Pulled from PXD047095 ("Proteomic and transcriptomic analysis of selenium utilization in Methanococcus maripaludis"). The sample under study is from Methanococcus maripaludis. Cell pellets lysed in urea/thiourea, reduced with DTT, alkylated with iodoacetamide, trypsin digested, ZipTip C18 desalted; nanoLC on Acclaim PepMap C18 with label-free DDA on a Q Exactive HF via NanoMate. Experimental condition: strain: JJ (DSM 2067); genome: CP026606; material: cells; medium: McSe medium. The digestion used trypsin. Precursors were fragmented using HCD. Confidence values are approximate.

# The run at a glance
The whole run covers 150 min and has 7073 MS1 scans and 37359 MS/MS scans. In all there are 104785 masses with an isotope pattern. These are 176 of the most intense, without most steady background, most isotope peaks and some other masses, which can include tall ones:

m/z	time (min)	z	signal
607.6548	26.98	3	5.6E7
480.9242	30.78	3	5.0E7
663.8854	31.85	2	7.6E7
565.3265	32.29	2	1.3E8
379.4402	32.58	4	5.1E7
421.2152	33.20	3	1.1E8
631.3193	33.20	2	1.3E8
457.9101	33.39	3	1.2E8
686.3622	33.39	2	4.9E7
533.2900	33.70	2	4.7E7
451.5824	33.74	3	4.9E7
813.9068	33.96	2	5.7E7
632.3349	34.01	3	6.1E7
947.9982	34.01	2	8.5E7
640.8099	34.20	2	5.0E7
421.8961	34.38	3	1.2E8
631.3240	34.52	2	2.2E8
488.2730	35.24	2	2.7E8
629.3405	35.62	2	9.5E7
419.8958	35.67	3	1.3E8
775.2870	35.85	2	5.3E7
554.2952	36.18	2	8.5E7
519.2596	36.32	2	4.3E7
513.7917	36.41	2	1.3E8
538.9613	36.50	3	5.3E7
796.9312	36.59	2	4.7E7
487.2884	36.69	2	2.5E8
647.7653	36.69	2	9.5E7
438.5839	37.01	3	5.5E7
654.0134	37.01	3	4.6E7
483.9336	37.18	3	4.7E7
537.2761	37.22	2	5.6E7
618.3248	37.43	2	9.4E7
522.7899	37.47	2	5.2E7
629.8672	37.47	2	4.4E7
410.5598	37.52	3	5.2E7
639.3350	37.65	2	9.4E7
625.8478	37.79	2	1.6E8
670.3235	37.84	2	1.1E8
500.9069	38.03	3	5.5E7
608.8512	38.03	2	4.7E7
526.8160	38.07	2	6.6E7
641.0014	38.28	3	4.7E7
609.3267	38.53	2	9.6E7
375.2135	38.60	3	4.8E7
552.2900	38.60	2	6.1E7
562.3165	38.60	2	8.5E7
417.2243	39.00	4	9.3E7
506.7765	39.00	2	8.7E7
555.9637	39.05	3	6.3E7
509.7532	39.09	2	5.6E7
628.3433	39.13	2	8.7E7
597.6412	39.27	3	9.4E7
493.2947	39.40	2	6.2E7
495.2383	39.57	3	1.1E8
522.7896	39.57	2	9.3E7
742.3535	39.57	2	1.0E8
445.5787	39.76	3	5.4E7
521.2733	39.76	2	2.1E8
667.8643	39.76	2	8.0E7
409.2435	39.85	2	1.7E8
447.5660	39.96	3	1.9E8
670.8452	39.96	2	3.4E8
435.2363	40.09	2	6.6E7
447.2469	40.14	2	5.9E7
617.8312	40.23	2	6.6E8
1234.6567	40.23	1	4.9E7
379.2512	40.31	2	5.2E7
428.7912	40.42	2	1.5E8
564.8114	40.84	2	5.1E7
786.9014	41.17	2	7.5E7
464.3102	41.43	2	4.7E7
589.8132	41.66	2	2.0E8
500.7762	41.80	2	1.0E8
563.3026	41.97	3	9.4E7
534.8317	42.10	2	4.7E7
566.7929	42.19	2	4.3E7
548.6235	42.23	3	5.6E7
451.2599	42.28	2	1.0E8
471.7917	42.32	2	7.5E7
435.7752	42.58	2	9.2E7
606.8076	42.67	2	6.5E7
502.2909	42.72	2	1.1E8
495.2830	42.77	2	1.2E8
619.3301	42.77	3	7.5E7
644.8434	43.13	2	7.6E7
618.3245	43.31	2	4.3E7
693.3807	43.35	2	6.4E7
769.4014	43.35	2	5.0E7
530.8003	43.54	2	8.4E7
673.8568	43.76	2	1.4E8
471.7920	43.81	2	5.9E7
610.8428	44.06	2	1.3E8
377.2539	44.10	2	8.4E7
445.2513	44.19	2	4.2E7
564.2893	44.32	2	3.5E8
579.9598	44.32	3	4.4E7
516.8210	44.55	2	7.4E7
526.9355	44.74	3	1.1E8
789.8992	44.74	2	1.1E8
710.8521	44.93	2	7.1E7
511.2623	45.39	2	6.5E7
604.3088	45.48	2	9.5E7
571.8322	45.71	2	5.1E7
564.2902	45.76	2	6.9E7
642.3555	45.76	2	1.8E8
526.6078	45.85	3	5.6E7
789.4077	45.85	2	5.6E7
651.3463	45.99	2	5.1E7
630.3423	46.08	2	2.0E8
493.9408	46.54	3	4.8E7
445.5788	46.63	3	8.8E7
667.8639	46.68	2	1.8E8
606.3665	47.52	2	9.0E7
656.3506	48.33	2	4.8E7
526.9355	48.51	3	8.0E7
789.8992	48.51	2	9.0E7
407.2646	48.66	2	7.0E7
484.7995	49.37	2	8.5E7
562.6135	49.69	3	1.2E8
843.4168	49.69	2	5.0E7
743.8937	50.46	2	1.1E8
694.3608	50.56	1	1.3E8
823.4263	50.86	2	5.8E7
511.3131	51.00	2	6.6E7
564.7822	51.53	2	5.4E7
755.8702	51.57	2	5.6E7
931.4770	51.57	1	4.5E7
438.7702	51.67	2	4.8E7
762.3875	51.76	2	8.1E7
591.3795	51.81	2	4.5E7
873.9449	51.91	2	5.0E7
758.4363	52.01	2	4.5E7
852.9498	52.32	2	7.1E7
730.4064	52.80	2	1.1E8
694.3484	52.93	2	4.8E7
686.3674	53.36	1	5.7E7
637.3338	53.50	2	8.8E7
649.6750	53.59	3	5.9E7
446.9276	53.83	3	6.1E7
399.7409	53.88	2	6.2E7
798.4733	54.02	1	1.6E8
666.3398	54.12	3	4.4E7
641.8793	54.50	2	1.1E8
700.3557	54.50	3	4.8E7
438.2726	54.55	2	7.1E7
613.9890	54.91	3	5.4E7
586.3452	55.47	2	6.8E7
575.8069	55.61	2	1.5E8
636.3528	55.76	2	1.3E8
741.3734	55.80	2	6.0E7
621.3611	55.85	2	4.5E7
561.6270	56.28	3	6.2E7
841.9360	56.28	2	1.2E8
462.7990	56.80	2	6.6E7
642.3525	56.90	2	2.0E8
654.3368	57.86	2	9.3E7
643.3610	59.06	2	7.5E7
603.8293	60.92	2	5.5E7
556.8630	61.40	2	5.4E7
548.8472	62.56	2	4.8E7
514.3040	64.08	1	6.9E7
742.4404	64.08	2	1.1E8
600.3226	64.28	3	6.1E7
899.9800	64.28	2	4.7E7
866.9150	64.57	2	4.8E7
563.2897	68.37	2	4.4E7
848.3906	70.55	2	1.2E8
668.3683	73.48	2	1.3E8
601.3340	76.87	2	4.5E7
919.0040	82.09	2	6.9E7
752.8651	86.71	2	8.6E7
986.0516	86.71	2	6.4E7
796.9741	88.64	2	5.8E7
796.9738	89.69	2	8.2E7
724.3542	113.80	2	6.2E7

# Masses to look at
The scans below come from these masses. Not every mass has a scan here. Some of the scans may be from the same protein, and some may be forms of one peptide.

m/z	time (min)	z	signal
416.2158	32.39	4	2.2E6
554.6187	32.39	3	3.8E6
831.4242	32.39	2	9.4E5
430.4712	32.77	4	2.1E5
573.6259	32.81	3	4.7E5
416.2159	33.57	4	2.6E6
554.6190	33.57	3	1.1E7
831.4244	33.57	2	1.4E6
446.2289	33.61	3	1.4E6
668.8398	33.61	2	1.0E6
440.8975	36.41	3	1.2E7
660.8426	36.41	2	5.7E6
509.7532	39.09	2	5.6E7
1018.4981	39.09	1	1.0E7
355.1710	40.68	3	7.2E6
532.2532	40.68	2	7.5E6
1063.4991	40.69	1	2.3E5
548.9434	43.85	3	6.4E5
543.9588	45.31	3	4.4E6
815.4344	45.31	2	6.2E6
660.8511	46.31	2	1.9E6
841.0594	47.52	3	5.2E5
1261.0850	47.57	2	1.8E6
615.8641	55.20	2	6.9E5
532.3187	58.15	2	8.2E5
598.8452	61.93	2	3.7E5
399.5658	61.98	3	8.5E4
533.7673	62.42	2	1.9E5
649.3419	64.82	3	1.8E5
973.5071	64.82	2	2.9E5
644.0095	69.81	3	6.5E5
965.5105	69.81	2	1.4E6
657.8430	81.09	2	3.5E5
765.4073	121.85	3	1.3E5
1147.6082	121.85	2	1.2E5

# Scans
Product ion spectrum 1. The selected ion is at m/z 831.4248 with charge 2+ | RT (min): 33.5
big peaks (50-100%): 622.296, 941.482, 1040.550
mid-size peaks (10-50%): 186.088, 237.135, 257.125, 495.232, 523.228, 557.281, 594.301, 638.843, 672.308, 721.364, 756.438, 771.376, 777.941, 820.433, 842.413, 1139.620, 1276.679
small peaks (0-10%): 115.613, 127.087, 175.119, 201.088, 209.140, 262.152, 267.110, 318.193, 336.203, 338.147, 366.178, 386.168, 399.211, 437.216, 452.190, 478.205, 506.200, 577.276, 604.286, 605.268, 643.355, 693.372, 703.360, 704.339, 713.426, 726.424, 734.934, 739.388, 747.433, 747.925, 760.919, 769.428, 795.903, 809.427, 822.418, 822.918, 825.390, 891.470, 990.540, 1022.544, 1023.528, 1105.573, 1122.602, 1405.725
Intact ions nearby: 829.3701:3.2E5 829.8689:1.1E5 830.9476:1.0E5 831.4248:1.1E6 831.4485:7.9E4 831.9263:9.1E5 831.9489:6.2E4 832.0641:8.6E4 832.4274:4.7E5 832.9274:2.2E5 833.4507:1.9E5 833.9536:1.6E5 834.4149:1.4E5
Call: ANAEHVVVAVDGTHSR
Reliability: firm
Alternative assignments: -
Ion assignments: {"175.119": "y_1", "186.088": "b_2", "201.088": "int. AE", "209.140": "int. HV-CO", "237.135": "int. HV", "257.125": "b_3", "262.152": "y_2", "267.110": "int. EH", "336.203": "int. HVV", "338.147": "int. AEH", "366.178": "int. EHV", "386.168": "b_4", "399.211": "y_3", "437.216": "int. AEHV", "452.190": "int. NAEH", "495.232": "a_5", "506.200": "b_5-NH3", "523.228": "b_5", "557.281": "y_5", "594.301": "a_6", "604.286": "b_6-H2O", "605.268": "b_6-NH3", "622.296": "b_6", "638.843": "y_12 2+", "672.308": "y_6", "693.372": "a_7", "703.360": "y_13 2+", "704.339": "b_7-NH3", "721.364": "b_7", "771.376": "y_7", "795.903": "y_15 2+", "820.433": "b_8", "822.418": "parent-H2O 2+", "822.918": "parent-H2O 2+ isotope", "825.390": "y_8-NH3", "842.413": "y_8", "891.470": "b_9", "941.482": "y_9", "990.540": "b_10", "1022.544": "y_10-H2O", "1023.528": "y_10-NH3", "1040.550": "y_10", "1105.573": "b_11", "1122.602": "y_11-NH3", "1139.620": "y_11", "1276.679": "y_12", "1405.725": "y_13"}

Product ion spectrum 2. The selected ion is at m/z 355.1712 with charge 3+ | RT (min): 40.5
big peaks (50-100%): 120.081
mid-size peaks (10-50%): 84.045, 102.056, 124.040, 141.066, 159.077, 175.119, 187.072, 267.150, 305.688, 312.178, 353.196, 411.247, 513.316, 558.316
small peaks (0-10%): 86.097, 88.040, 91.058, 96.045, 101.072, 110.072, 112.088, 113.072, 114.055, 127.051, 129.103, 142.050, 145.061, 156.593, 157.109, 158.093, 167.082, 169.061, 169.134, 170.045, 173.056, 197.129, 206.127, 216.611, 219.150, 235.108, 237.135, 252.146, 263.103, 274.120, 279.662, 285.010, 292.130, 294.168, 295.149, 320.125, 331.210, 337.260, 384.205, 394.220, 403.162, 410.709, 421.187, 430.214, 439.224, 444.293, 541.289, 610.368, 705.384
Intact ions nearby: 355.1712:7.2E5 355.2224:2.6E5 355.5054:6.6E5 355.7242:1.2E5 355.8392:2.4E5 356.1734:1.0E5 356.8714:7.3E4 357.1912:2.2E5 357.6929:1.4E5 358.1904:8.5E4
Call: GEGDFFVHR
Reliability: firm
Alternative assignments: -
Ion assignments: {"84.045": "imm E-H2O", "88.040": "imm D", "102.056": "imm E", "110.072": "imm H", "112.088": "imm R-NH3", "120.081": "imm F", "145.061": "int. GD-CO", "156.593": "y_2 2+", "157.109": "y_1-H2O", "158.093": "y_1-NH3", "159.077": "a_2", "169.061": "b_2-H2O", "173.056": "int. GD", "175.119": "y_1", "187.072": "b_2", "206.127": "y_3 2+", "235.108": "int. DF-CO", "237.135": "int. VH", "263.103": "int. DF", "279.662": "y_4 2+", "294.168": "y_2-H2O", "295.149": "y_2-NH3", "312.178": "y_2", "320.125": "int. GDF", "353.196": "y_5 2+", "384.205": "int. FVH", "394.220": "y_3-NH3", "410.709": "y_6 2+", "411.247": "y_3", "430.214": "y_7-H2O 2+", "439.224": "y_7 2+", "541.289": "y_4-NH3", "558.316": "y_4", "705.384": "y_5"}

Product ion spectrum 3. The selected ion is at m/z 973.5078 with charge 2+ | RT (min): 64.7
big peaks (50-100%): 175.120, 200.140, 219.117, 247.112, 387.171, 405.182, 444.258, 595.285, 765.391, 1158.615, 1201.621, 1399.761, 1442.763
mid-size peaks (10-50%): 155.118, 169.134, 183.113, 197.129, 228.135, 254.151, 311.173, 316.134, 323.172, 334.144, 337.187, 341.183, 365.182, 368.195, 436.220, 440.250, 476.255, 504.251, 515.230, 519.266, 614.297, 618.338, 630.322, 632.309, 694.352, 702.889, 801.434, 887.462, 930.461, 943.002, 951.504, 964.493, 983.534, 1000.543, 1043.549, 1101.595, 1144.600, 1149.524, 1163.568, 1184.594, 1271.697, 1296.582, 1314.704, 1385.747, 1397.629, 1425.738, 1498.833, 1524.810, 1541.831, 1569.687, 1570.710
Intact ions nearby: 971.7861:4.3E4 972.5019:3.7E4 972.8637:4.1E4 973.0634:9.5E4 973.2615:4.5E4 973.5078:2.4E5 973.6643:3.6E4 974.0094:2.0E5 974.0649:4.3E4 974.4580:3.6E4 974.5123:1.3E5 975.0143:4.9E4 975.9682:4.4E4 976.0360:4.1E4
Call: M(+15.99)VSAVGAIGTIEK(+43.01)GEPTAR
Reliability: good
Alternative assignments: -
Ion assignments: {"175.120": "y_1", "183.113": "b_2-CH4SO", "219.117": "a_2", "228.135": "int. AVG", "247.112": "b_2", "316.134": "b_3-H2O", "334.144": "b_3", "341.183": "b_4-CH4SO", "387.171": "b_4-H2O", "405.182": "b_4", "440.250": "b_5-CH4SO", "444.258": "y_4", "476.255": "a_5", "504.251": "b_5", "614.297": "b_7-H2O", "630.322": "y_6", "632.309": "b_7", "930.461": "y_8", "964.493": "parent-H2O 2+", "1043.549": "y_9", "1144.600": "y_10", "1184.594": "y_11-NH3", "1201.621": "y_11", "1314.704": "y_12", "1385.747": "y_13", "1425.738": "y_14-NH3", "1442.763": "y_14", "1524.810": "y_15-NH3", "1541.831": "y_15"}

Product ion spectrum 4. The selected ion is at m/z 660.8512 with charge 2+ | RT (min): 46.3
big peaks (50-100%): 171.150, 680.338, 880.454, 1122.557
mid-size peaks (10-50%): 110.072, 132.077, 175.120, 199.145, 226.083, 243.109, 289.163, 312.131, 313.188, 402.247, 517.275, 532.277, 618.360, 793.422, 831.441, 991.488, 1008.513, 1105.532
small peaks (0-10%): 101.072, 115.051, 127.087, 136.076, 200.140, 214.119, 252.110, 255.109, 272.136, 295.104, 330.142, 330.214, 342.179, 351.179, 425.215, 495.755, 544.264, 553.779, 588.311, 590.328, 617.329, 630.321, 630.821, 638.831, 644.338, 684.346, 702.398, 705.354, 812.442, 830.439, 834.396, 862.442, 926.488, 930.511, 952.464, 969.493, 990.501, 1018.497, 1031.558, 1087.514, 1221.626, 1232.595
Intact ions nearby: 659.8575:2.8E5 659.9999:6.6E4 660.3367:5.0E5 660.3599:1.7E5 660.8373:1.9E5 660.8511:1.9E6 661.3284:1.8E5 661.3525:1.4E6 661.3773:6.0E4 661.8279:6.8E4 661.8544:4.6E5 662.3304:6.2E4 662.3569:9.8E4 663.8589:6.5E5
Call: VVNQSLYDINR
Reliability: firm
Alternative assignments: -
Ion assignments: {"101.072": "imm Q", "136.076": "imm Y", "171.150": "a_2", "175.120": "y_1", "199.145": "b_2", "214.119": "int. VN", "243.109": "int. NQ", "272.136": "y_2-NH3", "289.163": "y_2", "312.131": "int. NQS-H2O", "313.188": "b_3", "330.142": "int. NQS", "342.179": "int. VNQ", "402.247": "y_3", "495.755": "y_8-H2O 2+", "517.275": "y_4", "680.338": "y_5", "793.422": "y_6", "862.442": "y_7-H2O", "880.454": "y_7", "990.501": "y_8-H2O", "991.488": "y_8-NH3", "1008.513": "y_8", "1105.532": "y_9-NH3", "1122.557": "y_9", "1221.626": "y_10"}

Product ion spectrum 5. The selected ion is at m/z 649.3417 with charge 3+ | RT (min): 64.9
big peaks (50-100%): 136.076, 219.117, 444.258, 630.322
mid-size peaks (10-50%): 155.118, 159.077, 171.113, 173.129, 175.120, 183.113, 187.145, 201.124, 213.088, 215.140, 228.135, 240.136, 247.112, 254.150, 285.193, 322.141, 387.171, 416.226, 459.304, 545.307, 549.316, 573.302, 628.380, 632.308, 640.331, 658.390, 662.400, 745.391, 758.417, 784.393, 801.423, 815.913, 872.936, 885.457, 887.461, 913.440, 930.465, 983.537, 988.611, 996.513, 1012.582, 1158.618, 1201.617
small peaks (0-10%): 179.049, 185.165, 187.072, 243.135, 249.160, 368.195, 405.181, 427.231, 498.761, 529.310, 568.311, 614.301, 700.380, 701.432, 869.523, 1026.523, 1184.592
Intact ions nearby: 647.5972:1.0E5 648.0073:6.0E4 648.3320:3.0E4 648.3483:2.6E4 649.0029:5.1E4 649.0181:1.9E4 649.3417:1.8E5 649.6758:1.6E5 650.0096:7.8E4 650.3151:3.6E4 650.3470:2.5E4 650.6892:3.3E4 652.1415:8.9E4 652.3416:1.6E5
Same neutral mass as scan 3, in a different charge state and at about the same time. Shared peaks include scan 3's b_2, b_4, b_7, y_1, y_4, y_6, y_8 and y_11.
Call: M(+15.99)VSAVGAIGTIEK(+43.01)GEPTAR
Reliability: good
Alternative assignments: -
Ion assignments: {"159.077": "int. SA", "171.113": "int. AV", "175.120": "y_1", "183.113": "b_2-CH4SO", "187.072": "int. GE", "187.145": "int. TI-CO", "215.140": "int. TI", "219.117": "a_2", "228.135": "int. AVG", "243.135": "int. IE", "247.112": "b_2", "387.171": "b_4-H2O", "405.181": "b_4", "427.231": "y_4-NH3", "444.258": "y_4", "568.311": "b_7-CH4SO", "573.302": "y_5", "614.301": "b_7-H2O", "630.322": "y_6", "632.308": "b_7", "745.391": "b_8", "801.423": "y_7", "885.457": "b_10-H2O", "913.440": "y_8-NH3", "930.465": "y_8", "1026.523": "y_9-NH3", "1184.592": "y_11-NH3", "1201.617": "y_11"}

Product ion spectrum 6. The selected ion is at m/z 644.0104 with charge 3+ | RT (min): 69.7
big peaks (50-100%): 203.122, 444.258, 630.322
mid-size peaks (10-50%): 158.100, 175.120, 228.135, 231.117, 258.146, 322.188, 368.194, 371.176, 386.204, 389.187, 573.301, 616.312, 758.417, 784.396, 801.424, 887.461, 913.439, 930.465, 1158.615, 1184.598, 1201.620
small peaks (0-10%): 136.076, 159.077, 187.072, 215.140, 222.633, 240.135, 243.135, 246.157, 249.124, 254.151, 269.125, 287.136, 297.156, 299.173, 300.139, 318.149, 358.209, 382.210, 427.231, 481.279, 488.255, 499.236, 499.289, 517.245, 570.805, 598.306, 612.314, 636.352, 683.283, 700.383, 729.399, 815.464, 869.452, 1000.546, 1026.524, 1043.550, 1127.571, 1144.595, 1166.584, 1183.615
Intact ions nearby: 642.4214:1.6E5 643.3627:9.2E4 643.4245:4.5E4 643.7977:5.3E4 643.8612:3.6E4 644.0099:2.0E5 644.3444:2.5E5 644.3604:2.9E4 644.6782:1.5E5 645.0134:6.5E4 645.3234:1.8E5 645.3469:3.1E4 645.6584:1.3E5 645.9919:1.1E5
Relative to scan 3, this peptide measures about 15.99 Da lighter. The peaks in common include that scan's y_1, y_4, y_6, y_8, y_9, y_10 and y_11. Moved by the same mass: scan 3's b_2 to 231.117, b_3 to 318.149, b_4 to 389.187, b_5 to 488.255, b_7 to 616.312.
Call: MVSAVGAIGTIEK(+43.01)GEPTAR
Reliability: good
Alternative assignments: -
Ion assignments: {"159.077": "int. SA", "175.120": "y_1", "187.072": "int. GE", "203.122": "a_2", "215.140": "int. TI", "222.633": "y_4 2+", "228.135": "int. AVG", "231.117": "b_2", "240.135": "int. VSA-H2O", "243.135": "int. IE", "246.157": "y_2", "258.146": "int. VSA", "299.173": "int. AVGA", "300.139": "b_3-H2O", "318.149": "b_3", "371.176": "b_4-H2O", "389.187": "b_4", "427.231": "y_4-NH3", "444.258": "y_4", "488.255": "b_5", "573.301": "y_5", "598.306": "b_7-H2O", "612.314": "y_6-H2O", "616.312": "b_7", "630.322": "y_6", "729.399": "b_8", "784.396": "y_7-NH3", "801.424": "y_7", "869.452": "b_10-H2O", "887.461": "b_10", "913.439": "y_8-NH3", "930.465": "y_8", "1000.546": "b_11", "1026.524": "y_9-NH3", "1043.550": "y_9", "1127.571": "y_10-NH3", "1144.595": "y_10", "1183.615": "y_11-H2O", "1184.598": "y_11-NH3", "1201.620": "y_11"}

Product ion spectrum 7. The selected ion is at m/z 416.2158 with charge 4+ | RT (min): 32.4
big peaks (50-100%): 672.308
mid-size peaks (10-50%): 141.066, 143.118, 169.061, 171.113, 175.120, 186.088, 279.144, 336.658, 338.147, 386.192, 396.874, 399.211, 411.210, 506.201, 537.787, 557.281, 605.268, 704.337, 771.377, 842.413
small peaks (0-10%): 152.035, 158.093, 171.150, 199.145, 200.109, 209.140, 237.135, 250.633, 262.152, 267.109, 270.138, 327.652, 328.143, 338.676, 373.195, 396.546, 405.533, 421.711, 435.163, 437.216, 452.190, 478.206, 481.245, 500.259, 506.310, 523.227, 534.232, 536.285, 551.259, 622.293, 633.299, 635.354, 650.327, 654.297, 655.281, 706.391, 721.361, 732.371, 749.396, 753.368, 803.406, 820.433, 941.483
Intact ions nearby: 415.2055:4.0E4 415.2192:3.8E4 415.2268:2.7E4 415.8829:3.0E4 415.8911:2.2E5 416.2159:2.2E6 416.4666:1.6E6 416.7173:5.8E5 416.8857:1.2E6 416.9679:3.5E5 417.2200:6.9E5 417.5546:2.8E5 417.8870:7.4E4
Same neutral mass as scan 1, at another charge. Shared peaks include scan 1's y_1, y_2, y_3, y_5, y_6, y_7, y_8 and y_9.
Call: ANAEHVVVAVDGTHSR
Reliability: firm
Alternative assignments: -
Ion assignments: {"143.118": "int. VA-CO", "158.093": "a_2", "169.061": "b_2-NH3", "171.113": "int. VA", "171.150": "int. VV-CO", "175.120": "y_1", "186.088": "b_2", "199.145": "int. VV", "200.109": "y_3 2+", "209.140": "int. HV-CO", "237.135": "int. HV", "250.633": "y_4 2+", "262.152": "y_2", "267.109": "int. EH", "270.138": "y_5-H2O 2+", "279.144": "y_5 2+", "327.652": "y_6-H2O 2+", "328.143": "y_6-NH3 2+", "336.658": "y_6 2+", "338.147": "int. AEH", "386.192": "y_7 2+", "399.211": "y_3", "421.711": "y_8 2+", "437.216": "int. AEHV", "452.190": "int. NAEH", "500.259": "y_4", "506.201": "b_5-NH3", "523.227": "b_5", "557.281": "y_5", "605.268": "b_6-NH3", "622.293": "b_6", "654.297": "y_6-H2O", "655.281": "y_6-NH3", "672.308": "y_6", "704.337": "b_7-NH3", "721.361": "b_7", "753.368": "y_7-H2O", "771.377": "y_7", "803.406": "b_8-NH3", "820.433": "b_8", "842.413": "y_8", "941.483": "y_9"}

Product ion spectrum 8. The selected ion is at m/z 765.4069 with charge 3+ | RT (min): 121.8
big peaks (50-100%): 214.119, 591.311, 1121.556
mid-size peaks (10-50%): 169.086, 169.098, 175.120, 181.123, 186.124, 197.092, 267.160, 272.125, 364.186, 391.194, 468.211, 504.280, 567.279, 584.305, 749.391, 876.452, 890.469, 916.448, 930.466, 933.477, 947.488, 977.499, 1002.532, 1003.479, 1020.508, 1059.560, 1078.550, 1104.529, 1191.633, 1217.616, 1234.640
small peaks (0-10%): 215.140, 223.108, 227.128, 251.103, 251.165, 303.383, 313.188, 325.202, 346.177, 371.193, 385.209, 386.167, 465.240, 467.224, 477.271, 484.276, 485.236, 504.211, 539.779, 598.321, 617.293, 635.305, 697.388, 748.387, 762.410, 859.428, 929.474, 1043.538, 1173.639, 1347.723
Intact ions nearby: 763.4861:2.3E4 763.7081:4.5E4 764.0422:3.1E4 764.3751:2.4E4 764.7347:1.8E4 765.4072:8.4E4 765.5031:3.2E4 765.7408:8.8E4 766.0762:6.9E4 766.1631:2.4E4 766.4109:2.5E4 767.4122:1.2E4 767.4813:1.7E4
Call: VNVGDVISYIITSGNK(+43.01)SISER
Reliability: good
Alternative assignments: -
Ion assignments: {"175.120": "y_1", "186.124": "a_2", "197.092": "b_2-NH3", "214.119": "b_2", "215.140": "int. IT", "223.108": "int. SY-CO", "251.103": "int. SY", "272.125": "int. VGD", "313.188": "b_3", "346.177": "int. ISY-H2O", "364.186": "int. ISY", "371.193": "int. VGDV", "385.209": "int. GDVI", "386.167": "int. NVGD", "391.194": "y_3", "467.224": "b_5-H2O", "468.211": "b_5-NH3", "477.271": "int. ISYI", "485.236": "b_5", "504.280": "y_4", "567.279": "b_6-NH3", "584.305": "b_6", "591.311": "y_5", "697.388": "b_7", "762.410": "y_6", "859.428": "y_7-NH3", "876.452": "y_7", "916.448": "y_8-NH3", "929.474": "b_9-H2O", "930.466": "b_9-NH3", "933.477": "y_8", "947.488": "b_9", "1003.479": "y_9-NH3", "1020.508": "y_9", "1043.538": "b_10-NH3", "1104.529": "y_10-NH3", "1121.556": "y_10", "1217.616": "y_11-NH3", "1234.640": "y_11", "1347.723": "y_12"}

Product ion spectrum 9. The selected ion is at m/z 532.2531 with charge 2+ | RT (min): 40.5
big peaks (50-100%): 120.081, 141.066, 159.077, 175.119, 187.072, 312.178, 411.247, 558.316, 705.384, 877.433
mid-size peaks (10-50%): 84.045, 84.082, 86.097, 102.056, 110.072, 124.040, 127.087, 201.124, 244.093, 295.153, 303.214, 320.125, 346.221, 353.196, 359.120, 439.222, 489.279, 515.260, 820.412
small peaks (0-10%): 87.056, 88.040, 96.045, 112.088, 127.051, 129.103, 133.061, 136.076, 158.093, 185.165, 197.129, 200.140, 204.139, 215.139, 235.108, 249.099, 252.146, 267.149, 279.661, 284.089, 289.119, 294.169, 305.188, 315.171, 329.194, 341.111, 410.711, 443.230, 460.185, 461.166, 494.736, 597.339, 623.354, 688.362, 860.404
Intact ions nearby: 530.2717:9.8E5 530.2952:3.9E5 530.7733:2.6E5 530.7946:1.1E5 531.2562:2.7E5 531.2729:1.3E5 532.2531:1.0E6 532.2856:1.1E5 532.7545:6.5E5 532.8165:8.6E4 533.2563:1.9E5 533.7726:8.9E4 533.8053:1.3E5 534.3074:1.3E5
Same neutral mass as scan 2, at another charge and at about the same time. Recurring here: that scan's y_2, y_3, y_4, y_4 2+, y_5, y_5 2+, y_6 2+ and y_7 2+.
Call: GEGDFFVHR
Reliability: firm
Alternative assignments: -
Ion assignments: {"84.045": "imm E-H2O", "88.040": "imm D", "102.056": "imm E", "110.072": "imm H", "112.088": "imm R-NH3", "120.081": "imm F", "158.093": "y_1-NH3", "159.077": "a_2", "175.119": "y_1", "187.072": "b_2", "244.093": "b_3", "279.661": "y_4 2+", "294.169": "y_2-H2O", "295.153": "y_2-NH3", "312.178": "y_2", "320.125": "int. GDF", "341.111": "b_4-H2O", "353.196": "y_5 2+", "359.120": "b_4", "410.711": "y_6 2+", "411.247": "y_3", "439.222": "y_7 2+", "494.736": "y_8-H2O 2+", "558.316": "y_4", "688.362": "y_5-NH3", "705.384": "y_5", "820.412": "y_6", "860.404": "y_7-NH3", "877.433": "y_7"}

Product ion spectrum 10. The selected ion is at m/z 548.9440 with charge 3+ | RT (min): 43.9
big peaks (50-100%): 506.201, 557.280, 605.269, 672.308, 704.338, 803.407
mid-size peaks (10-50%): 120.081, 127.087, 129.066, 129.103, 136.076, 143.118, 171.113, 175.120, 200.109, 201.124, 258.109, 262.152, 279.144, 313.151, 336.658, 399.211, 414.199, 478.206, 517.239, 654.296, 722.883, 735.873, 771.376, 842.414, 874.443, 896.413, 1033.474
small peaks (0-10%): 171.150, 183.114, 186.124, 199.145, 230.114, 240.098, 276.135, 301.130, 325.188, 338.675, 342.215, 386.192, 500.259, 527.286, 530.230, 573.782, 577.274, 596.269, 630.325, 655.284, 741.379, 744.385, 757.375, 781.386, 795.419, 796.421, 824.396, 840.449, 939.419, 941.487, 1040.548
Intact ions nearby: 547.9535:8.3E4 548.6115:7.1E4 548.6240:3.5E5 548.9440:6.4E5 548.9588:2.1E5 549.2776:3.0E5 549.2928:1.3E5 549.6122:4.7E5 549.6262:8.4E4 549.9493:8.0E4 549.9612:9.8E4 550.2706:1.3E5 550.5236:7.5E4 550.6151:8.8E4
Against scan 7, the neutral mass is about 17.02 Da lighter. Recurring here: that scan's y_5, y_5 2+, y_6, y_6 2+, y_7, y_7 2+, y_8 and y_9. Moved by the same mass: scan 7's b_5 to 506.201, b_6 to 605.269, b_7 to 704.338, b_8 to 803.407.
Call: AN(-17.03)AEHVVVAVDGTHSR
Reliability: fair
Alternative assignments: -
Ion assignments: {"143.118": "int. VA-CO", "171.113": "int. VA", "171.150": "int. VV-CO", "175.120": "y_1", "199.145": "int. VV", "200.109": "y_3 2+", "240.098": "b_3", "262.152": "y_2", "279.144": "y_5 2+", "336.658": "y_6 2+", "386.192": "y_7 2+", "399.211": "y_3", "478.206": "a_5", "500.259": "y_4", "506.201": "b_5", "557.280": "y_5", "577.274": "a_6", "605.269": "b_6", "630.325": "y_12-NH3 2+", "654.296": "y_6-H2O", "655.284": "y_6-NH3", "672.308": "y_6", "704.338": "b_7", "771.376": "y_7", "803.407": "b_8", "824.396": "y_8-H2O", "842.414": "y_8", "874.443": "b_9", "941.487": "y_9", "1040.548": "y_10"}

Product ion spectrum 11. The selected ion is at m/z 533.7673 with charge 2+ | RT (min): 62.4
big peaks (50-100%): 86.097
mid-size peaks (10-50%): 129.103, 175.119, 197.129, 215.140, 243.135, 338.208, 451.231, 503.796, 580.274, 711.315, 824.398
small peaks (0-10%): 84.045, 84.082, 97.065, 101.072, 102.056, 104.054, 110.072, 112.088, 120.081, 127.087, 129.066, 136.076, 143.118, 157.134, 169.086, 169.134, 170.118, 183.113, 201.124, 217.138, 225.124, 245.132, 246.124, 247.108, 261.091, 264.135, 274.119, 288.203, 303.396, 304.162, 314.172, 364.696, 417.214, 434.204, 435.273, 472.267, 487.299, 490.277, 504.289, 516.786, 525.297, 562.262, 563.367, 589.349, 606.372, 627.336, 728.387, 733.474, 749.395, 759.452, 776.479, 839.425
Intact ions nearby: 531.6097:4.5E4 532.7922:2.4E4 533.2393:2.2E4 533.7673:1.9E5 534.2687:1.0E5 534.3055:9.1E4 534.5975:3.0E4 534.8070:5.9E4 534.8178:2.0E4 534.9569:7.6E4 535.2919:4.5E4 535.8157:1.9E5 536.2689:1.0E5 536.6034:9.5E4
Call: EILMEFER
Reliability: firm
Alternative assignments: -
Ion assignments: {"84.045": "imm E-H2O", "86.097": "imm L/I", "102.056": "a_1", "104.054": "imm M", "112.088": "imm R-NH3", "120.081": "imm F", "175.119": "y_1", "215.140": "a_2", "217.138": "int. LM-CO", "225.124": "b_2-H2O", "243.135": "b_2", "245.132": "int. LM", "261.091": "int. ME", "304.162": "y_2", "338.208": "b_3-H2O", "434.204": "y_3-NH3", "451.231": "y_3", "562.262": "y_4-H2O", "580.274": "y_4", "711.315": "y_5", "824.398": "y_6"}

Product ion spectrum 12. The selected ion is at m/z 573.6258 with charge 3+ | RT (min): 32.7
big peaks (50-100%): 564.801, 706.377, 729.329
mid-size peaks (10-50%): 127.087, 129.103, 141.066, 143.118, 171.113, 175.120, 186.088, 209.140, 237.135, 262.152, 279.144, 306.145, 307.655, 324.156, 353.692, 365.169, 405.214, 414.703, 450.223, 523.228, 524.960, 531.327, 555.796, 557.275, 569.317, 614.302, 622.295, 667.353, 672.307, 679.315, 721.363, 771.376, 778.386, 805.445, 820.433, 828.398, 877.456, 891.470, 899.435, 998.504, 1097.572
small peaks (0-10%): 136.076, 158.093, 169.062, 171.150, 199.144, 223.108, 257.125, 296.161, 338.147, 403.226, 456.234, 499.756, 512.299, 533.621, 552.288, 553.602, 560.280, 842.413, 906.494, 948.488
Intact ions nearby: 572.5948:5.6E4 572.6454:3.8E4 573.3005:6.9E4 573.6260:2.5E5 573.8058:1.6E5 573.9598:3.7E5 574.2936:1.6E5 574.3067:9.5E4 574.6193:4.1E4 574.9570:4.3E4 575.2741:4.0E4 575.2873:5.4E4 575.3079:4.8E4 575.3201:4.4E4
Compared with scan 1, this peptide measures about 57.02 Da heavier. Recurring here: that scan's b_3, b_5, b_6, b_7, b_8, b_9, y_1 and y_2. Shifted by that mass: scan 1's y_3 to 456.234, y_5 to 614.302, y_6 to 729.329, y_7 to 828.398, y_8 to 899.435.
Call: ANAEHVVVAVDGTH(+57.02)SR
Reliability: good
Alternative assignments: -
Ion assignments: {"143.118": "int. VA-CO", "158.093": "a_2", "169.062": "b_2-NH3", "171.113": "int. VA", "171.150": "int. VV-CO", "175.120": "y_1", "186.088": "b_2", "199.144": "int. VV", "209.140": "int. HV-CO", "237.135": "int. HV", "257.125": "b_3", "262.152": "y_2", "279.144": "y_4 2+", "307.655": "y_5 2+", "338.147": "int. AEH", "365.169": "y_6 2+", "414.703": "y_7 2+", "450.223": "y_8 2+", "456.234": "y_3", "499.756": "y_9 2+", "523.228": "b_5", "557.275": "y_4", "614.302": "y_5", "622.295": "b_6", "667.353": "y_12 2+", "721.363": "b_7", "729.329": "y_6", "820.433": "b_8", "828.398": "y_7", "891.470": "b_9", "899.435": "y_8", "998.504": "y_9", "1097.572": "y_10"}

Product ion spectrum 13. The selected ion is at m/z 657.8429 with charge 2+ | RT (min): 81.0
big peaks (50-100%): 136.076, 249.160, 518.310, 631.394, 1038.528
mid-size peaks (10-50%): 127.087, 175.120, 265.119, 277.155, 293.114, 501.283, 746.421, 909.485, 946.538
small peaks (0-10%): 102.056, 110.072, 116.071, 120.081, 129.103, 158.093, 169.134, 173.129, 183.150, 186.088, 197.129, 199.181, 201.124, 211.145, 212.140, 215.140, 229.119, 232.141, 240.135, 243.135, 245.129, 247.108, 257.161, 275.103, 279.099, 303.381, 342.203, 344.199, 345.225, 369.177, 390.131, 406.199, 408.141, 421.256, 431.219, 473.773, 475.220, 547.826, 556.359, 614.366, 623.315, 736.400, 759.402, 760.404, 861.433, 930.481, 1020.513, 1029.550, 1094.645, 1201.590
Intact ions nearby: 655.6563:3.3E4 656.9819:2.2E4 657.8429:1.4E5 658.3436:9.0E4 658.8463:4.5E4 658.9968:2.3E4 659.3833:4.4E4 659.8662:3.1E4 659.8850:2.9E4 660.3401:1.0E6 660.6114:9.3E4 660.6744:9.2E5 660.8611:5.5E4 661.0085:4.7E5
Call: LYEYDIPFVR
Reliability: firm
Alternative assignments: -
Ion assignments: {"102.056": "imm E", "120.081": "imm F", "136.076": "imm Y", "158.093": "y_1-NH3", "175.120": "y_1", "183.150": "int. IP-CO", "201.124": "int. DI-CO", "211.145": "int. IP", "229.119": "int. DI", "245.129": "int. PF", "249.160": "a_2", "257.161": "y_2-NH3", "265.119": "int. YE-CO", "275.103": "int. YE-H2O", "277.155": "b_2", "279.099": "int. YD", "293.114": "int. YE", "344.199": "int. PFV", "390.131": "int. EYD-H2O", "406.199": "b_3", "408.141": "int. EYD", "421.256": "y_3", "501.283": "y_4-NH3", "518.310": "y_4", "614.366": "y_5-NH3", "631.394": "y_5", "746.421": "y_6", "909.485": "y_7", "1020.513": "y_8-H2O", "1038.528": "y_8", "1201.590": "y_9"}

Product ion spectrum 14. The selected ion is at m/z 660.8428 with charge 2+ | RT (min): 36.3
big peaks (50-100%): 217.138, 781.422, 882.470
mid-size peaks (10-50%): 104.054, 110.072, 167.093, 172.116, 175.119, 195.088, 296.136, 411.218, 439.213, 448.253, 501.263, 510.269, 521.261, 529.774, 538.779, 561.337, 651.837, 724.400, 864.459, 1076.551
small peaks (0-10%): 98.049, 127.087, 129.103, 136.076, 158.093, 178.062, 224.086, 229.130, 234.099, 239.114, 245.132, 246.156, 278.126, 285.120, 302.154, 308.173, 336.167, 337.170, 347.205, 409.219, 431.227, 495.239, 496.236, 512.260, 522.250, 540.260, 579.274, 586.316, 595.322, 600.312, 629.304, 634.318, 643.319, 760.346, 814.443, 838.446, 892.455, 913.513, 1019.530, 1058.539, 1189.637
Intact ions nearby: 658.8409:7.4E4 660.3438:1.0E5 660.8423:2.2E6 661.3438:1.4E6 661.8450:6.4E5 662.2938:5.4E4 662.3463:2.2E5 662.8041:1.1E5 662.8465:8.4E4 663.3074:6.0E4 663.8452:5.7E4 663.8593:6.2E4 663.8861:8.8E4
Call: MIGHTGYITTAR
Reliability: firm
Alternative assignments: -
Ion assignments: {"104.054": "imm M", "110.072": "imm H", "136.076": "imm Y", "158.093": "y_1-NH3", "167.093": "int. GH-CO", "175.119": "y_1", "195.088": "int. GH", "217.138": "a_2", "229.130": "y_2-NH3", "239.114": "int. HT", "245.132": "b_2", "246.156": "y_2", "278.126": "int. GHT-H2O", "296.136": "int. GHT", "302.154": "b_3", "308.173": "int. IGH", "347.205": "y_3", "409.219": "int. IGHT", "411.218": "a_4", "431.227": "y_4-NH3", "439.213": "b_4", "448.253": "y_4", "501.263": "y_9-H2O 2+", "510.269": "y_9 2+", "522.250": "b_5-H2O", "529.774": "y_10-H2O 2+", "538.779": "y_10 2+", "540.260": "b_5", "561.337": "y_5", "579.274": "b_6-H2O", "586.316": "y_11-H2O 2+", "595.322": "y_11 2+", "651.837": "parent-H2O 2+", "724.400": "y_6", "760.346": "b_7", "781.422": "y_7", "864.459": "y_8-H2O", "882.470": "y_8", "1019.530": "y_9", "1058.539": "y_10-H2O", "1076.551": "y_10", "1189.637": "y_11"}

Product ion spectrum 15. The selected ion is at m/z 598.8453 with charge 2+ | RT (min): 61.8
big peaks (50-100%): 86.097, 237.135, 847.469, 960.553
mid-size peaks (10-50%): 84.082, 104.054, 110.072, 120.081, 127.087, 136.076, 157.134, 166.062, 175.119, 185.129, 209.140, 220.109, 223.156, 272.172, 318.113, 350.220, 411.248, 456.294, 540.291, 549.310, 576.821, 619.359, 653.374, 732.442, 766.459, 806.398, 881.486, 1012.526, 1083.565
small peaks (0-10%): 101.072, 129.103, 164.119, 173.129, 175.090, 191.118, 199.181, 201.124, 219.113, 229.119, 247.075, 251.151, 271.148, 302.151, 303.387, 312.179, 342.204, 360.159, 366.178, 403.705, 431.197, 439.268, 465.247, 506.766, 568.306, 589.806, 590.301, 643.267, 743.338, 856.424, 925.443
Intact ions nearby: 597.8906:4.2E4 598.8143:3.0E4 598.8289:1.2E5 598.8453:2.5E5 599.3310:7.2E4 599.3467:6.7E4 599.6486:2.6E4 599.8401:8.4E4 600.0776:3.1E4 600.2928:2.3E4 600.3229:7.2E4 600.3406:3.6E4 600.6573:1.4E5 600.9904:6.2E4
Call: VHIDLYPIAR
Reliability: firm
Alternative assignments: -
Ion assignments: {"86.097": "imm L/I", "110.072": "imm H", "136.076": "imm Y", "175.119": "y_1", "201.124": "int. ID-CO", "209.140": "a_2", "223.156": "int. HI-CO", "229.119": "int. ID", "237.135": "b_2", "251.151": "int. HI", "342.204": "int. IDL", "350.220": "b_3", "366.178": "int. HID", "439.268": "y_4-NH3", "456.294": "y_4", "465.247": "b_4", "549.310": "y_9 2+", "619.359": "y_5", "732.442": "y_6", "847.469": "y_7", "960.553": "y_8"}
Likely interfering peptide: IAMDLLEVHR/2 at m/z 598.83, with b_2 185.129, y_2 312.179, y_3 411.248, b_4 431.197, y_4 540.291, y_5 653.374, y_6 766.459, y_7 881.486, y_8 1012.526, y_9 1083.565

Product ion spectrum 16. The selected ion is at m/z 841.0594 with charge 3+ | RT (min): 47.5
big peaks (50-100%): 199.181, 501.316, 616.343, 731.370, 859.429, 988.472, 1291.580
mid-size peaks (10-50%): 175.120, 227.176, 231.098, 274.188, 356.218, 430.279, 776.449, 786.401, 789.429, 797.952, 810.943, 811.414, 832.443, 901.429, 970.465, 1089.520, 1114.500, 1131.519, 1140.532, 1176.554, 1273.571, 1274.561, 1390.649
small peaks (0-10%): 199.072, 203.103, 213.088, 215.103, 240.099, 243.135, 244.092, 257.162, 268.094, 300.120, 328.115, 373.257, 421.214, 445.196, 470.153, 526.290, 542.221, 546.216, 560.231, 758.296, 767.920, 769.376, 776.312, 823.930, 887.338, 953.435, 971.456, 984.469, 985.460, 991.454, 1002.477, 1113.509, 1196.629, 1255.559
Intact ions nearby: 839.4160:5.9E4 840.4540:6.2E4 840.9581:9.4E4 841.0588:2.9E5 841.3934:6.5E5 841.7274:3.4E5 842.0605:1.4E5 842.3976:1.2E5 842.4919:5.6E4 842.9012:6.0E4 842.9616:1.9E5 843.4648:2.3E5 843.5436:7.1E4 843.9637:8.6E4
Call: IIESTNQDTEVDSTEQDDAGVVR
Reliability: firm
Alternative assignments: -
Ion assignments: {"175.120": "y_1", "199.181": "a_2", "203.103": "int. TE-CO", "213.088": "int. TE-H2O", "215.103": "int. VD", "227.176": "b_2", "231.098": "int. TE", "243.135": "int. IE", "244.092": "int. QD", "257.162": "y_2-NH3", "274.188": "y_2", "356.218": "b_3", "373.257": "y_3", "421.214": "y_8-H2O 2+", "430.279": "y_4", "445.196": "int. DTEV", "501.316": "y_5", "526.290": "b_5-H2O", "616.343": "y_6", "731.370": "y_7", "769.376": "b_7-NH3", "786.401": "b_7", "859.429": "y_8", "901.429": "b_8", "970.465": "y_9-H2O", "984.469": "b_9-H2O", "988.472": "y_9", "1002.477": "b_9", "1089.520": "y_10", "1113.509": "b_10-H2O", "1114.500": "b_10-NH3", "1131.519": "b_10", "1176.554": "y_11", "1273.571": "y_12-H2O", "1274.561": "y_12-NH3", "1291.580": "y_12", "1390.649": "y_13"}

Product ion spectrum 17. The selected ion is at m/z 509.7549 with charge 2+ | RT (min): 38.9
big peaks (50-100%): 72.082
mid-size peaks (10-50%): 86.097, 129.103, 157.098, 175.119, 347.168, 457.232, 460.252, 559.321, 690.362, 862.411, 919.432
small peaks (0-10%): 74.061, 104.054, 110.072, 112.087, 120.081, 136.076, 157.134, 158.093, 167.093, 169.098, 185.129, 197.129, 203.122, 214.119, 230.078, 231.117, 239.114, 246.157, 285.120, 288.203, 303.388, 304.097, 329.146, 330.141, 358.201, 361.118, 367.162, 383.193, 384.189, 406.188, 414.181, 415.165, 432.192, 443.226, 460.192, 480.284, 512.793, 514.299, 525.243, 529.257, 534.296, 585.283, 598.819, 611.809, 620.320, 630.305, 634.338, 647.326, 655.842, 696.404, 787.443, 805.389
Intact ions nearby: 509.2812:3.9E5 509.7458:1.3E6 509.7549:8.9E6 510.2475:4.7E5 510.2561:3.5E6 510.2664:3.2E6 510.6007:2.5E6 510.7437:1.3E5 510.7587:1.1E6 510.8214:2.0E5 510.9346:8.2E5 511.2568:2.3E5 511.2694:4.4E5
Call: VGGDMVLGDR
Reliability: firm
Alternative assignments: -
Ion assignments: {"72.082": "imm V", "86.097": "imm L/I", "104.054": "imm M", "112.087": "imm R-NH3", "129.103": "a_2", "157.098": "b_2", "158.093": "y_1-NH3", "175.119": "y_1", "203.122": "int. MV-CO", "214.119": "b_3", "230.078": "int. GGD", "231.117": "int. MV", "304.097": "int. GDM", "329.146": "b_4", "330.141": "y_3-NH3", "347.168": "y_3", "361.118": "int. GGDM", "432.192": "a_5", "443.226": "y_4-NH3", "460.192": "b_5", "460.252": "y_4", "559.321": "y_5", "690.362": "y_6", "805.389": "y_7", "862.411": "y_8", "919.432": "y_9"}

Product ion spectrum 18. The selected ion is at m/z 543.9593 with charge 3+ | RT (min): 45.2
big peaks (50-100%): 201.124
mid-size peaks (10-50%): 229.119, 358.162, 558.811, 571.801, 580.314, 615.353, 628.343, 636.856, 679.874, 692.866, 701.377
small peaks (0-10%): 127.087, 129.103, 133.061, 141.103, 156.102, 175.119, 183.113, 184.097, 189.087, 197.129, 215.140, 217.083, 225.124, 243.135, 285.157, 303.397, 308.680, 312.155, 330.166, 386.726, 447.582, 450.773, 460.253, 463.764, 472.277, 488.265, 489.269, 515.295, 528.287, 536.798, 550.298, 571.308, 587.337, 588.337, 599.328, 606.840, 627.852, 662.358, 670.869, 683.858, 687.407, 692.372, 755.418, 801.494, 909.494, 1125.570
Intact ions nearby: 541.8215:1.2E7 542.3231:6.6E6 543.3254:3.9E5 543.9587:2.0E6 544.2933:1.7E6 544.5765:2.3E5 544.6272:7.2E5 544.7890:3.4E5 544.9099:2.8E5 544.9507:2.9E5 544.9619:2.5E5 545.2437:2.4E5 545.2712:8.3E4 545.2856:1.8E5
Call: DIEISEK(+43.01)GVRPSTR
Reliability: good
Alternative assignments: -
Ion assignments: {"175.119": "y_1", "189.087": "int. ST", "201.124": "a_2", "215.140": "int. IE-CO", "217.083": "int. SE", "225.124": "int. IE-H2O", "229.119": "b_2", "243.135": "int. IE", "308.680": "y_5 2+", "330.166": "a_3", "358.162": "b_3", "386.726": "y_7 2+", "460.253": "y_4", "463.764": "y_8-NH3 2+", "472.277": "y_8 2+", "528.287": "y_9-NH3 2+", "536.798": "y_9 2+", "571.308": "y_10-H2O 2+", "571.801": "y_10-NH3 2+", "580.314": "y_10 2+", "599.328": "y_5-NH3", "627.852": "y_11-H2O 2+", "628.343": "y_11-NH3 2+", "636.856": "y_11 2+", "692.372": "y_12-H2O 2+", "692.866": "y_12-NH3 2+", "701.377": "y_12 2+", "755.418": "y_7-NH3"}

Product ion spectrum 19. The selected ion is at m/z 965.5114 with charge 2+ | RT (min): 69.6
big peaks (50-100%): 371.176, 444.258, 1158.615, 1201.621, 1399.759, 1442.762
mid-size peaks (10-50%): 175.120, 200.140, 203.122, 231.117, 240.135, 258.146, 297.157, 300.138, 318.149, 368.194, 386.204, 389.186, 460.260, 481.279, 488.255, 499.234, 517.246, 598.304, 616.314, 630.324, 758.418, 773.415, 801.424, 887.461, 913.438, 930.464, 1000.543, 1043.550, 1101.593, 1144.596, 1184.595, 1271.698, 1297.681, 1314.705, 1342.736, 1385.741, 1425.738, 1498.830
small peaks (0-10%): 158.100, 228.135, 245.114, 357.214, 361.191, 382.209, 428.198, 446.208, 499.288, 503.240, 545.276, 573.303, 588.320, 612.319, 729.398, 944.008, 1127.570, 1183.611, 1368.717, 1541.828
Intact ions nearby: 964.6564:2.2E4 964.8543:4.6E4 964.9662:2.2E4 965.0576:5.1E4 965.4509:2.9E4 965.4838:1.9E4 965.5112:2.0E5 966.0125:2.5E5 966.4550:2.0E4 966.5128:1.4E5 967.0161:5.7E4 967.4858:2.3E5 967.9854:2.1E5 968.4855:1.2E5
The same neutral mass as scan 6, in a different charge state and at about the same time. Shared peaks include scan 6's y_4, y_5, y_6, y_7, y_8, y_9, y_10 and y_11.
Call: MVSAVGAIGTIEK(+43.01)GEPTAR
Reliability: good
Alternative assignments: -
Ion assignments: {"175.120": "y_1", "203.122": "a_2", "228.135": "int. AVG", "231.117": "b_2", "240.135": "int. VSA-H2O", "258.146": "int. VSA", "300.138": "b_3-H2O", "318.149": "b_3", "357.214": "int. VSAV", "361.191": "a_4", "371.176": "b_4-H2O", "389.186": "b_4", "444.258": "y_4", "460.260": "a_5", "488.255": "b_5", "545.276": "b_6", "573.303": "y_5", "588.320": "a_7", "598.304": "b_7-H2O", "616.314": "b_7", "630.324": "y_6", "729.398": "b_8", "801.424": "y_7", "887.461": "b_10", "913.438": "y_8-NH3", "930.464": "y_8", "1000.543": "b_11", "1043.550": "y_9", "1127.570": "y_10-NH3", "1144.596": "y_10", "1183.611": "y_11-H2O", "1184.595": "y_11-NH3", "1201.621": "y_11", "1297.681": "y_12-NH3", "1314.705": "y_12", "1368.717": "y_13-NH3", "1385.741": "y_13", "1425.738": "y_14-NH3", "1442.762": "y_14", "1541.828": "y_15"}

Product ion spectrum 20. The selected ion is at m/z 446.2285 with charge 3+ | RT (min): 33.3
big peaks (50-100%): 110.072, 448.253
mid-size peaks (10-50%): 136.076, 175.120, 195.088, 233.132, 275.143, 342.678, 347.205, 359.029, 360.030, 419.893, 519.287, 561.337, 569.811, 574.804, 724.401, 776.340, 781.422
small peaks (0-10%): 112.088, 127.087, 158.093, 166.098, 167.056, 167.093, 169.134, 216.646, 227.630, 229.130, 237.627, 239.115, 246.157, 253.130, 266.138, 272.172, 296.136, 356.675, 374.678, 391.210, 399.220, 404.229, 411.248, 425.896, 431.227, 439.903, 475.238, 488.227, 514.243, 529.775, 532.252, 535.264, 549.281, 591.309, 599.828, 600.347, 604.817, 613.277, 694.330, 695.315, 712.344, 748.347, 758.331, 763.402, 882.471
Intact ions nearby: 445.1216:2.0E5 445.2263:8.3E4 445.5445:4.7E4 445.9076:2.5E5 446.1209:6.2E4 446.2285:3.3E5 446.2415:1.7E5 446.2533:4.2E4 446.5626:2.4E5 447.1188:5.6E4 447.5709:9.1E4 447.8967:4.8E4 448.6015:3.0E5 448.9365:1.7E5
Against scan 14, this peptide measures about 15.99 Da heavier. Shared peaks include that scan's y_1, y_2, y_3, y_4, y_5, y_6, y_7 and y_8. Shifted by that mass: that scan's b_7 to 776.340.
Call: M(+15.99)IGHTGYITTAR
Reliability: firm
Alternative assignments: -
Ion assignments: {"110.072": "imm H", "112.088": "imm R-NH3", "136.076": "imm Y", "158.093": "y_1-NH3", "167.093": "int. GH-CO", "175.120": "y_1", "195.088": "int. GH", "229.130": "y_2-NH3", "233.132": "a_2", "239.115": "int. HT", "246.157": "y_2", "296.136": "int. GHT", "347.205": "y_3", "391.210": "y_7 2+", "431.227": "y_4-NH3", "448.253": "y_4", "529.775": "y_10-H2O 2+", "549.281": "b_6-CH4SO", "561.337": "y_5", "613.277": "b_6", "712.344": "b_7-CH4SO", "724.401": "y_6", "748.347": "a_7", "758.331": "b_7-H2O", "776.340": "b_7", "781.422": "y_7", "882.471": "y_8"}

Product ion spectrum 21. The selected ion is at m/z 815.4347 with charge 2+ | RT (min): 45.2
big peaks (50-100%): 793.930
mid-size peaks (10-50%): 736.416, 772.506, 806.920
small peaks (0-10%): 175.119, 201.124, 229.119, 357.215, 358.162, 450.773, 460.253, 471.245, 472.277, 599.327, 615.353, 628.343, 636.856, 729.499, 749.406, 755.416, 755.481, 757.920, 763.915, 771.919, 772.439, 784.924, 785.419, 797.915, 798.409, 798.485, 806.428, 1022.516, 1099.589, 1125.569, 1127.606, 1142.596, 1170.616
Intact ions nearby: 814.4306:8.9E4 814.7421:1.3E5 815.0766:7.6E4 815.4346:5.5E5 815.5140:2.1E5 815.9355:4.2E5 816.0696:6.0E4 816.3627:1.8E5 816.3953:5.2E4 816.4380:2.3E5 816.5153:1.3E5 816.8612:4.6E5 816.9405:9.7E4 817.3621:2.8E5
The same neutral mass as scan 18, in a different charge state and at about the same time. The peaks in common include scan 18's b_2, b_3, y_1, y_4, y_8 2+ and y_11 2+.
Call: DIEISEK(+43.01)GVRPSTR
Reliability: good
Alternative assignments: -
Ion assignments: {"175.119": "y_1", "201.124": "a_2", "229.119": "b_2", "358.162": "b_3", "460.253": "y_4", "471.245": "b_4", "472.277": "y_8 2+", "599.327": "y_5-NH3", "628.343": "y_11-NH3 2+", "636.856": "y_11 2+", "749.406": "y_13-NH3 2+", "755.416": "y_7-NH3", "757.920": "y_13 2+", "772.439": "y_7", "806.428": "parent-H2O 2+", "806.920": "parent-NH3 2+", "1142.596": "y_10-NH3", "1170.616": "b_10"}

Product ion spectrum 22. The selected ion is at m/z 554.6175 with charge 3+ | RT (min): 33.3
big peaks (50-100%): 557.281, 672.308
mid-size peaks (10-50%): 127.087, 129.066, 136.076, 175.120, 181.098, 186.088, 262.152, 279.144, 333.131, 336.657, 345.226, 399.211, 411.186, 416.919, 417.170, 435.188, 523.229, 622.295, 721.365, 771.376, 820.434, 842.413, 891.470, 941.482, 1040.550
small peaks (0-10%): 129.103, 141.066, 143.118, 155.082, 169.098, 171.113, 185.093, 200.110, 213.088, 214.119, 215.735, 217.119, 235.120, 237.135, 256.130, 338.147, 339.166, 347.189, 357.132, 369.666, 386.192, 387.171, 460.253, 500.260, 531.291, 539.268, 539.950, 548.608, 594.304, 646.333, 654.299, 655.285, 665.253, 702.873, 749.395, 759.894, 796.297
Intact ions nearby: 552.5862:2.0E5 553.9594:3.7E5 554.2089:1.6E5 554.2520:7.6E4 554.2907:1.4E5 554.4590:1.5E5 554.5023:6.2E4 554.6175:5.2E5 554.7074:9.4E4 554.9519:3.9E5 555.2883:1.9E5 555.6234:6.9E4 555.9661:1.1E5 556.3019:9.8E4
The same neutral mass as scan 7, at another charge. The peaks in common include that scan's y_5, y_5 2+, y_6, y_6 2+, y_7, y_7 2+, y_8 and y_9.
Call: ANAEHVVVAVDGTHSR
Reliability: firm
Alternative assignments: -
Ion assignments: {"143.118": "int. VA-CO", "171.113": "int. VA", "175.120": "y_1", "186.088": "b_2", "200.110": "y_3 2+", "237.135": "int. HV", "262.152": "y_2", "279.144": "y_5 2+", "336.657": "y_6 2+", "338.147": "int. AEH", "386.192": "y_7 2+", "399.211": "y_3", "500.260": "y_4", "523.229": "b_5", "539.268": "y_5-H2O", "557.281": "y_5", "594.304": "a_6", "622.295": "b_6", "654.299": "y_6-H2O", "655.285": "y_6-NH3", "672.308": "y_6", "721.365": "b_7", "771.376": "y_7", "820.434": "b_8", "842.413": "y_8", "891.470": "b_9", "941.482": "y_9", "1040.550": "y_10"}

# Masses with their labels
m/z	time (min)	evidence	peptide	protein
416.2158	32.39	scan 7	ANAEHVVVAVDGTHSR	Hydrogenase expression/formation protein (A0A8T4CN34)
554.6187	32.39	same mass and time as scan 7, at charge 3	ANAEHVVVAVDGTHSR	Hydrogenase expression/formation protein (A0A8T4CN34)
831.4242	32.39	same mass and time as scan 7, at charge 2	ANAEHVVVAVDGTHSR	Hydrogenase expression/formation protein (A0A8T4CN34)
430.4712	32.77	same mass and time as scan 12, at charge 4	ANAEHVVVAVDGTH(+57.02)SR	Hydrogenase expression/formation protein (A0A8T4CN34)
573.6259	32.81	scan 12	ANAEHVVVAVDGTH(+57.02)SR	Hydrogenase expression/formation protein (A0A8T4CN34)
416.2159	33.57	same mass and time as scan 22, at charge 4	ANAEHVVVAVDGTHSR	Hydrogenase expression/formation protein (A0A8T4CN34)
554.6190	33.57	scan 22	ANAEHVVVAVDGTHSR	Hydrogenase expression/formation protein (A0A8T4CN34)
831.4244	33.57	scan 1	ANAEHVVVAVDGTHSR	Hydrogenase expression/formation protein (A0A8T4CN34)
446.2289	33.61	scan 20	M(+15.99)IGHTGYITTAR	tRNA (Adenine57-N1/adenine58-N1)-methyltransferase (A0A7J9RY42)
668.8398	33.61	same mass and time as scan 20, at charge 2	M(+15.99)IGHTGYITTAR	tRNA (Adenine57-N1/adenine58-N1)-methyltransferase (A0A7J9RY42)
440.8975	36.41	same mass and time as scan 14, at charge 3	MIGHTGYITTAR	tRNA (Adenine57-N1/adenine58-N1)-methyltransferase (A0A7J9RY42)
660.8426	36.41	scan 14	MIGHTGYITTAR	tRNA (Adenine57-N1/adenine58-N1)-methyltransferase (A0A7J9RY42)
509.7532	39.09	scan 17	VGGDMVLGDR	Hydrogenase expression/formation protein (A0A8T4CN34)
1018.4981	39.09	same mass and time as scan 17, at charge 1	VGGDMVLGDR	Hydrogenase expression/formation protein (A0A8T4CN34)
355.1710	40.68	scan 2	GEGDFFVHR	Hydrogenase expression/formation protein (A0A8T4CN34)
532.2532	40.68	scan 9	GEGDFFVHR	Hydrogenase expression/formation protein (A0A8T4CN34)
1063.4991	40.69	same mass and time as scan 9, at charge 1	GEGDFFVHR	Hydrogenase expression/formation protein (A0A8T4CN34)
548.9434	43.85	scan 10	AN(-17.03)AEHVVVAVDGTHSR (uncertain)	Hydrogenase expression/formation protein (A0A8T4CN34), if the peptide is right
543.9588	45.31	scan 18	DIEISEK(+43.01)GVRPSTR	tRNA (Adenine57-N1/adenine58-N1)-methyltransferase (A0A7J9RY42)
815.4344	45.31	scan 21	DIEISEK(+43.01)GVRPSTR	tRNA (Adenine57-N1/adenine58-N1)-methyltransferase (A0A7J9RY42)
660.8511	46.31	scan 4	VVNQSLYDINR	DNA polymerase (A0A8T4CNZ9)
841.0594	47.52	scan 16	IIESTNQDTEVDSTEQDDAGVVR	Hydrogenase expression/formation protein (A0A8T4CN34)
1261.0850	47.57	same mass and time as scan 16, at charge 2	IIESTNQDTEVDSTEQDDAGVVR	Hydrogenase expression/formation protein (A0A8T4CN34)
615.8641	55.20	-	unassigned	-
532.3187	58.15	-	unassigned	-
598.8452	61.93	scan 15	VHIDLYPIAR	DNA polymerase (A0A8T4CNZ9)
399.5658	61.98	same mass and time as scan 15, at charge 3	VHIDLYPIAR	DNA polymerase (A0A8T4CNZ9)
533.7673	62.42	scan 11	EILMEFER	DNA polymerase (A0A8T4CNZ9)
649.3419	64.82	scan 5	M(+15.99)VSAVGAIGTIEK(+43.01)GEPTAR	Hydrogenase expression/formation protein (A0A8T4CN34)
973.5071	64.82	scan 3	M(+15.99)VSAVGAIGTIEK(+43.01)GEPTAR	Hydrogenase expression/formation protein (A0A8T4CN34)
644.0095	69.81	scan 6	MVSAVGAIGTIEK(+43.01)GEPTAR	Hydrogenase expression/formation protein (A0A8T4CN34)
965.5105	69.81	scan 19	MVSAVGAIGTIEK(+43.01)GEPTAR	Hydrogenase expression/formation protein (A0A8T4CN34)
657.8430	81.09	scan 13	LYEYDIPFVR	DNA polymerase (A0A8T4CNZ9)
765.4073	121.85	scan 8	VNVGDVISYIITSGNK(+43.01)SISER	DNA polymerase (A0A8T4CNZ9)
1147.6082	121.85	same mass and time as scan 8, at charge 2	VNVGDVISYIITSGNK(+43.01)SISER	DNA polymerase (A0A8T4CNZ9)

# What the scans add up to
- Scans 1, 2, 3, 5, 6, 7, 9, 12, 16, 17, 19 and 22: 5 peptides of Hydrogenase expression/formation protein (HNP85_001735, A0A8T4CN34). These scans cover residues 86-94, 99-137 and 208-236 of its 447 residues. Scan 10 may belong here too.
- Scans 4, 8, 11, 13 and 15: 5 peptides of DNA polymerase (HNP85_001802, A0A8T4CNZ9). These scans cover residues 101-118, 266-275, 344-354 and 712-732 of its 784 residues.
- Scans 14, 18, 20 and 21: 2 peptides of tRNA (Adenine57-N1/adenine58-N1)-methyltransferase (HNP85_001087, A0A7J9RY42). These scans cover residues 243-268 of its 293 residues.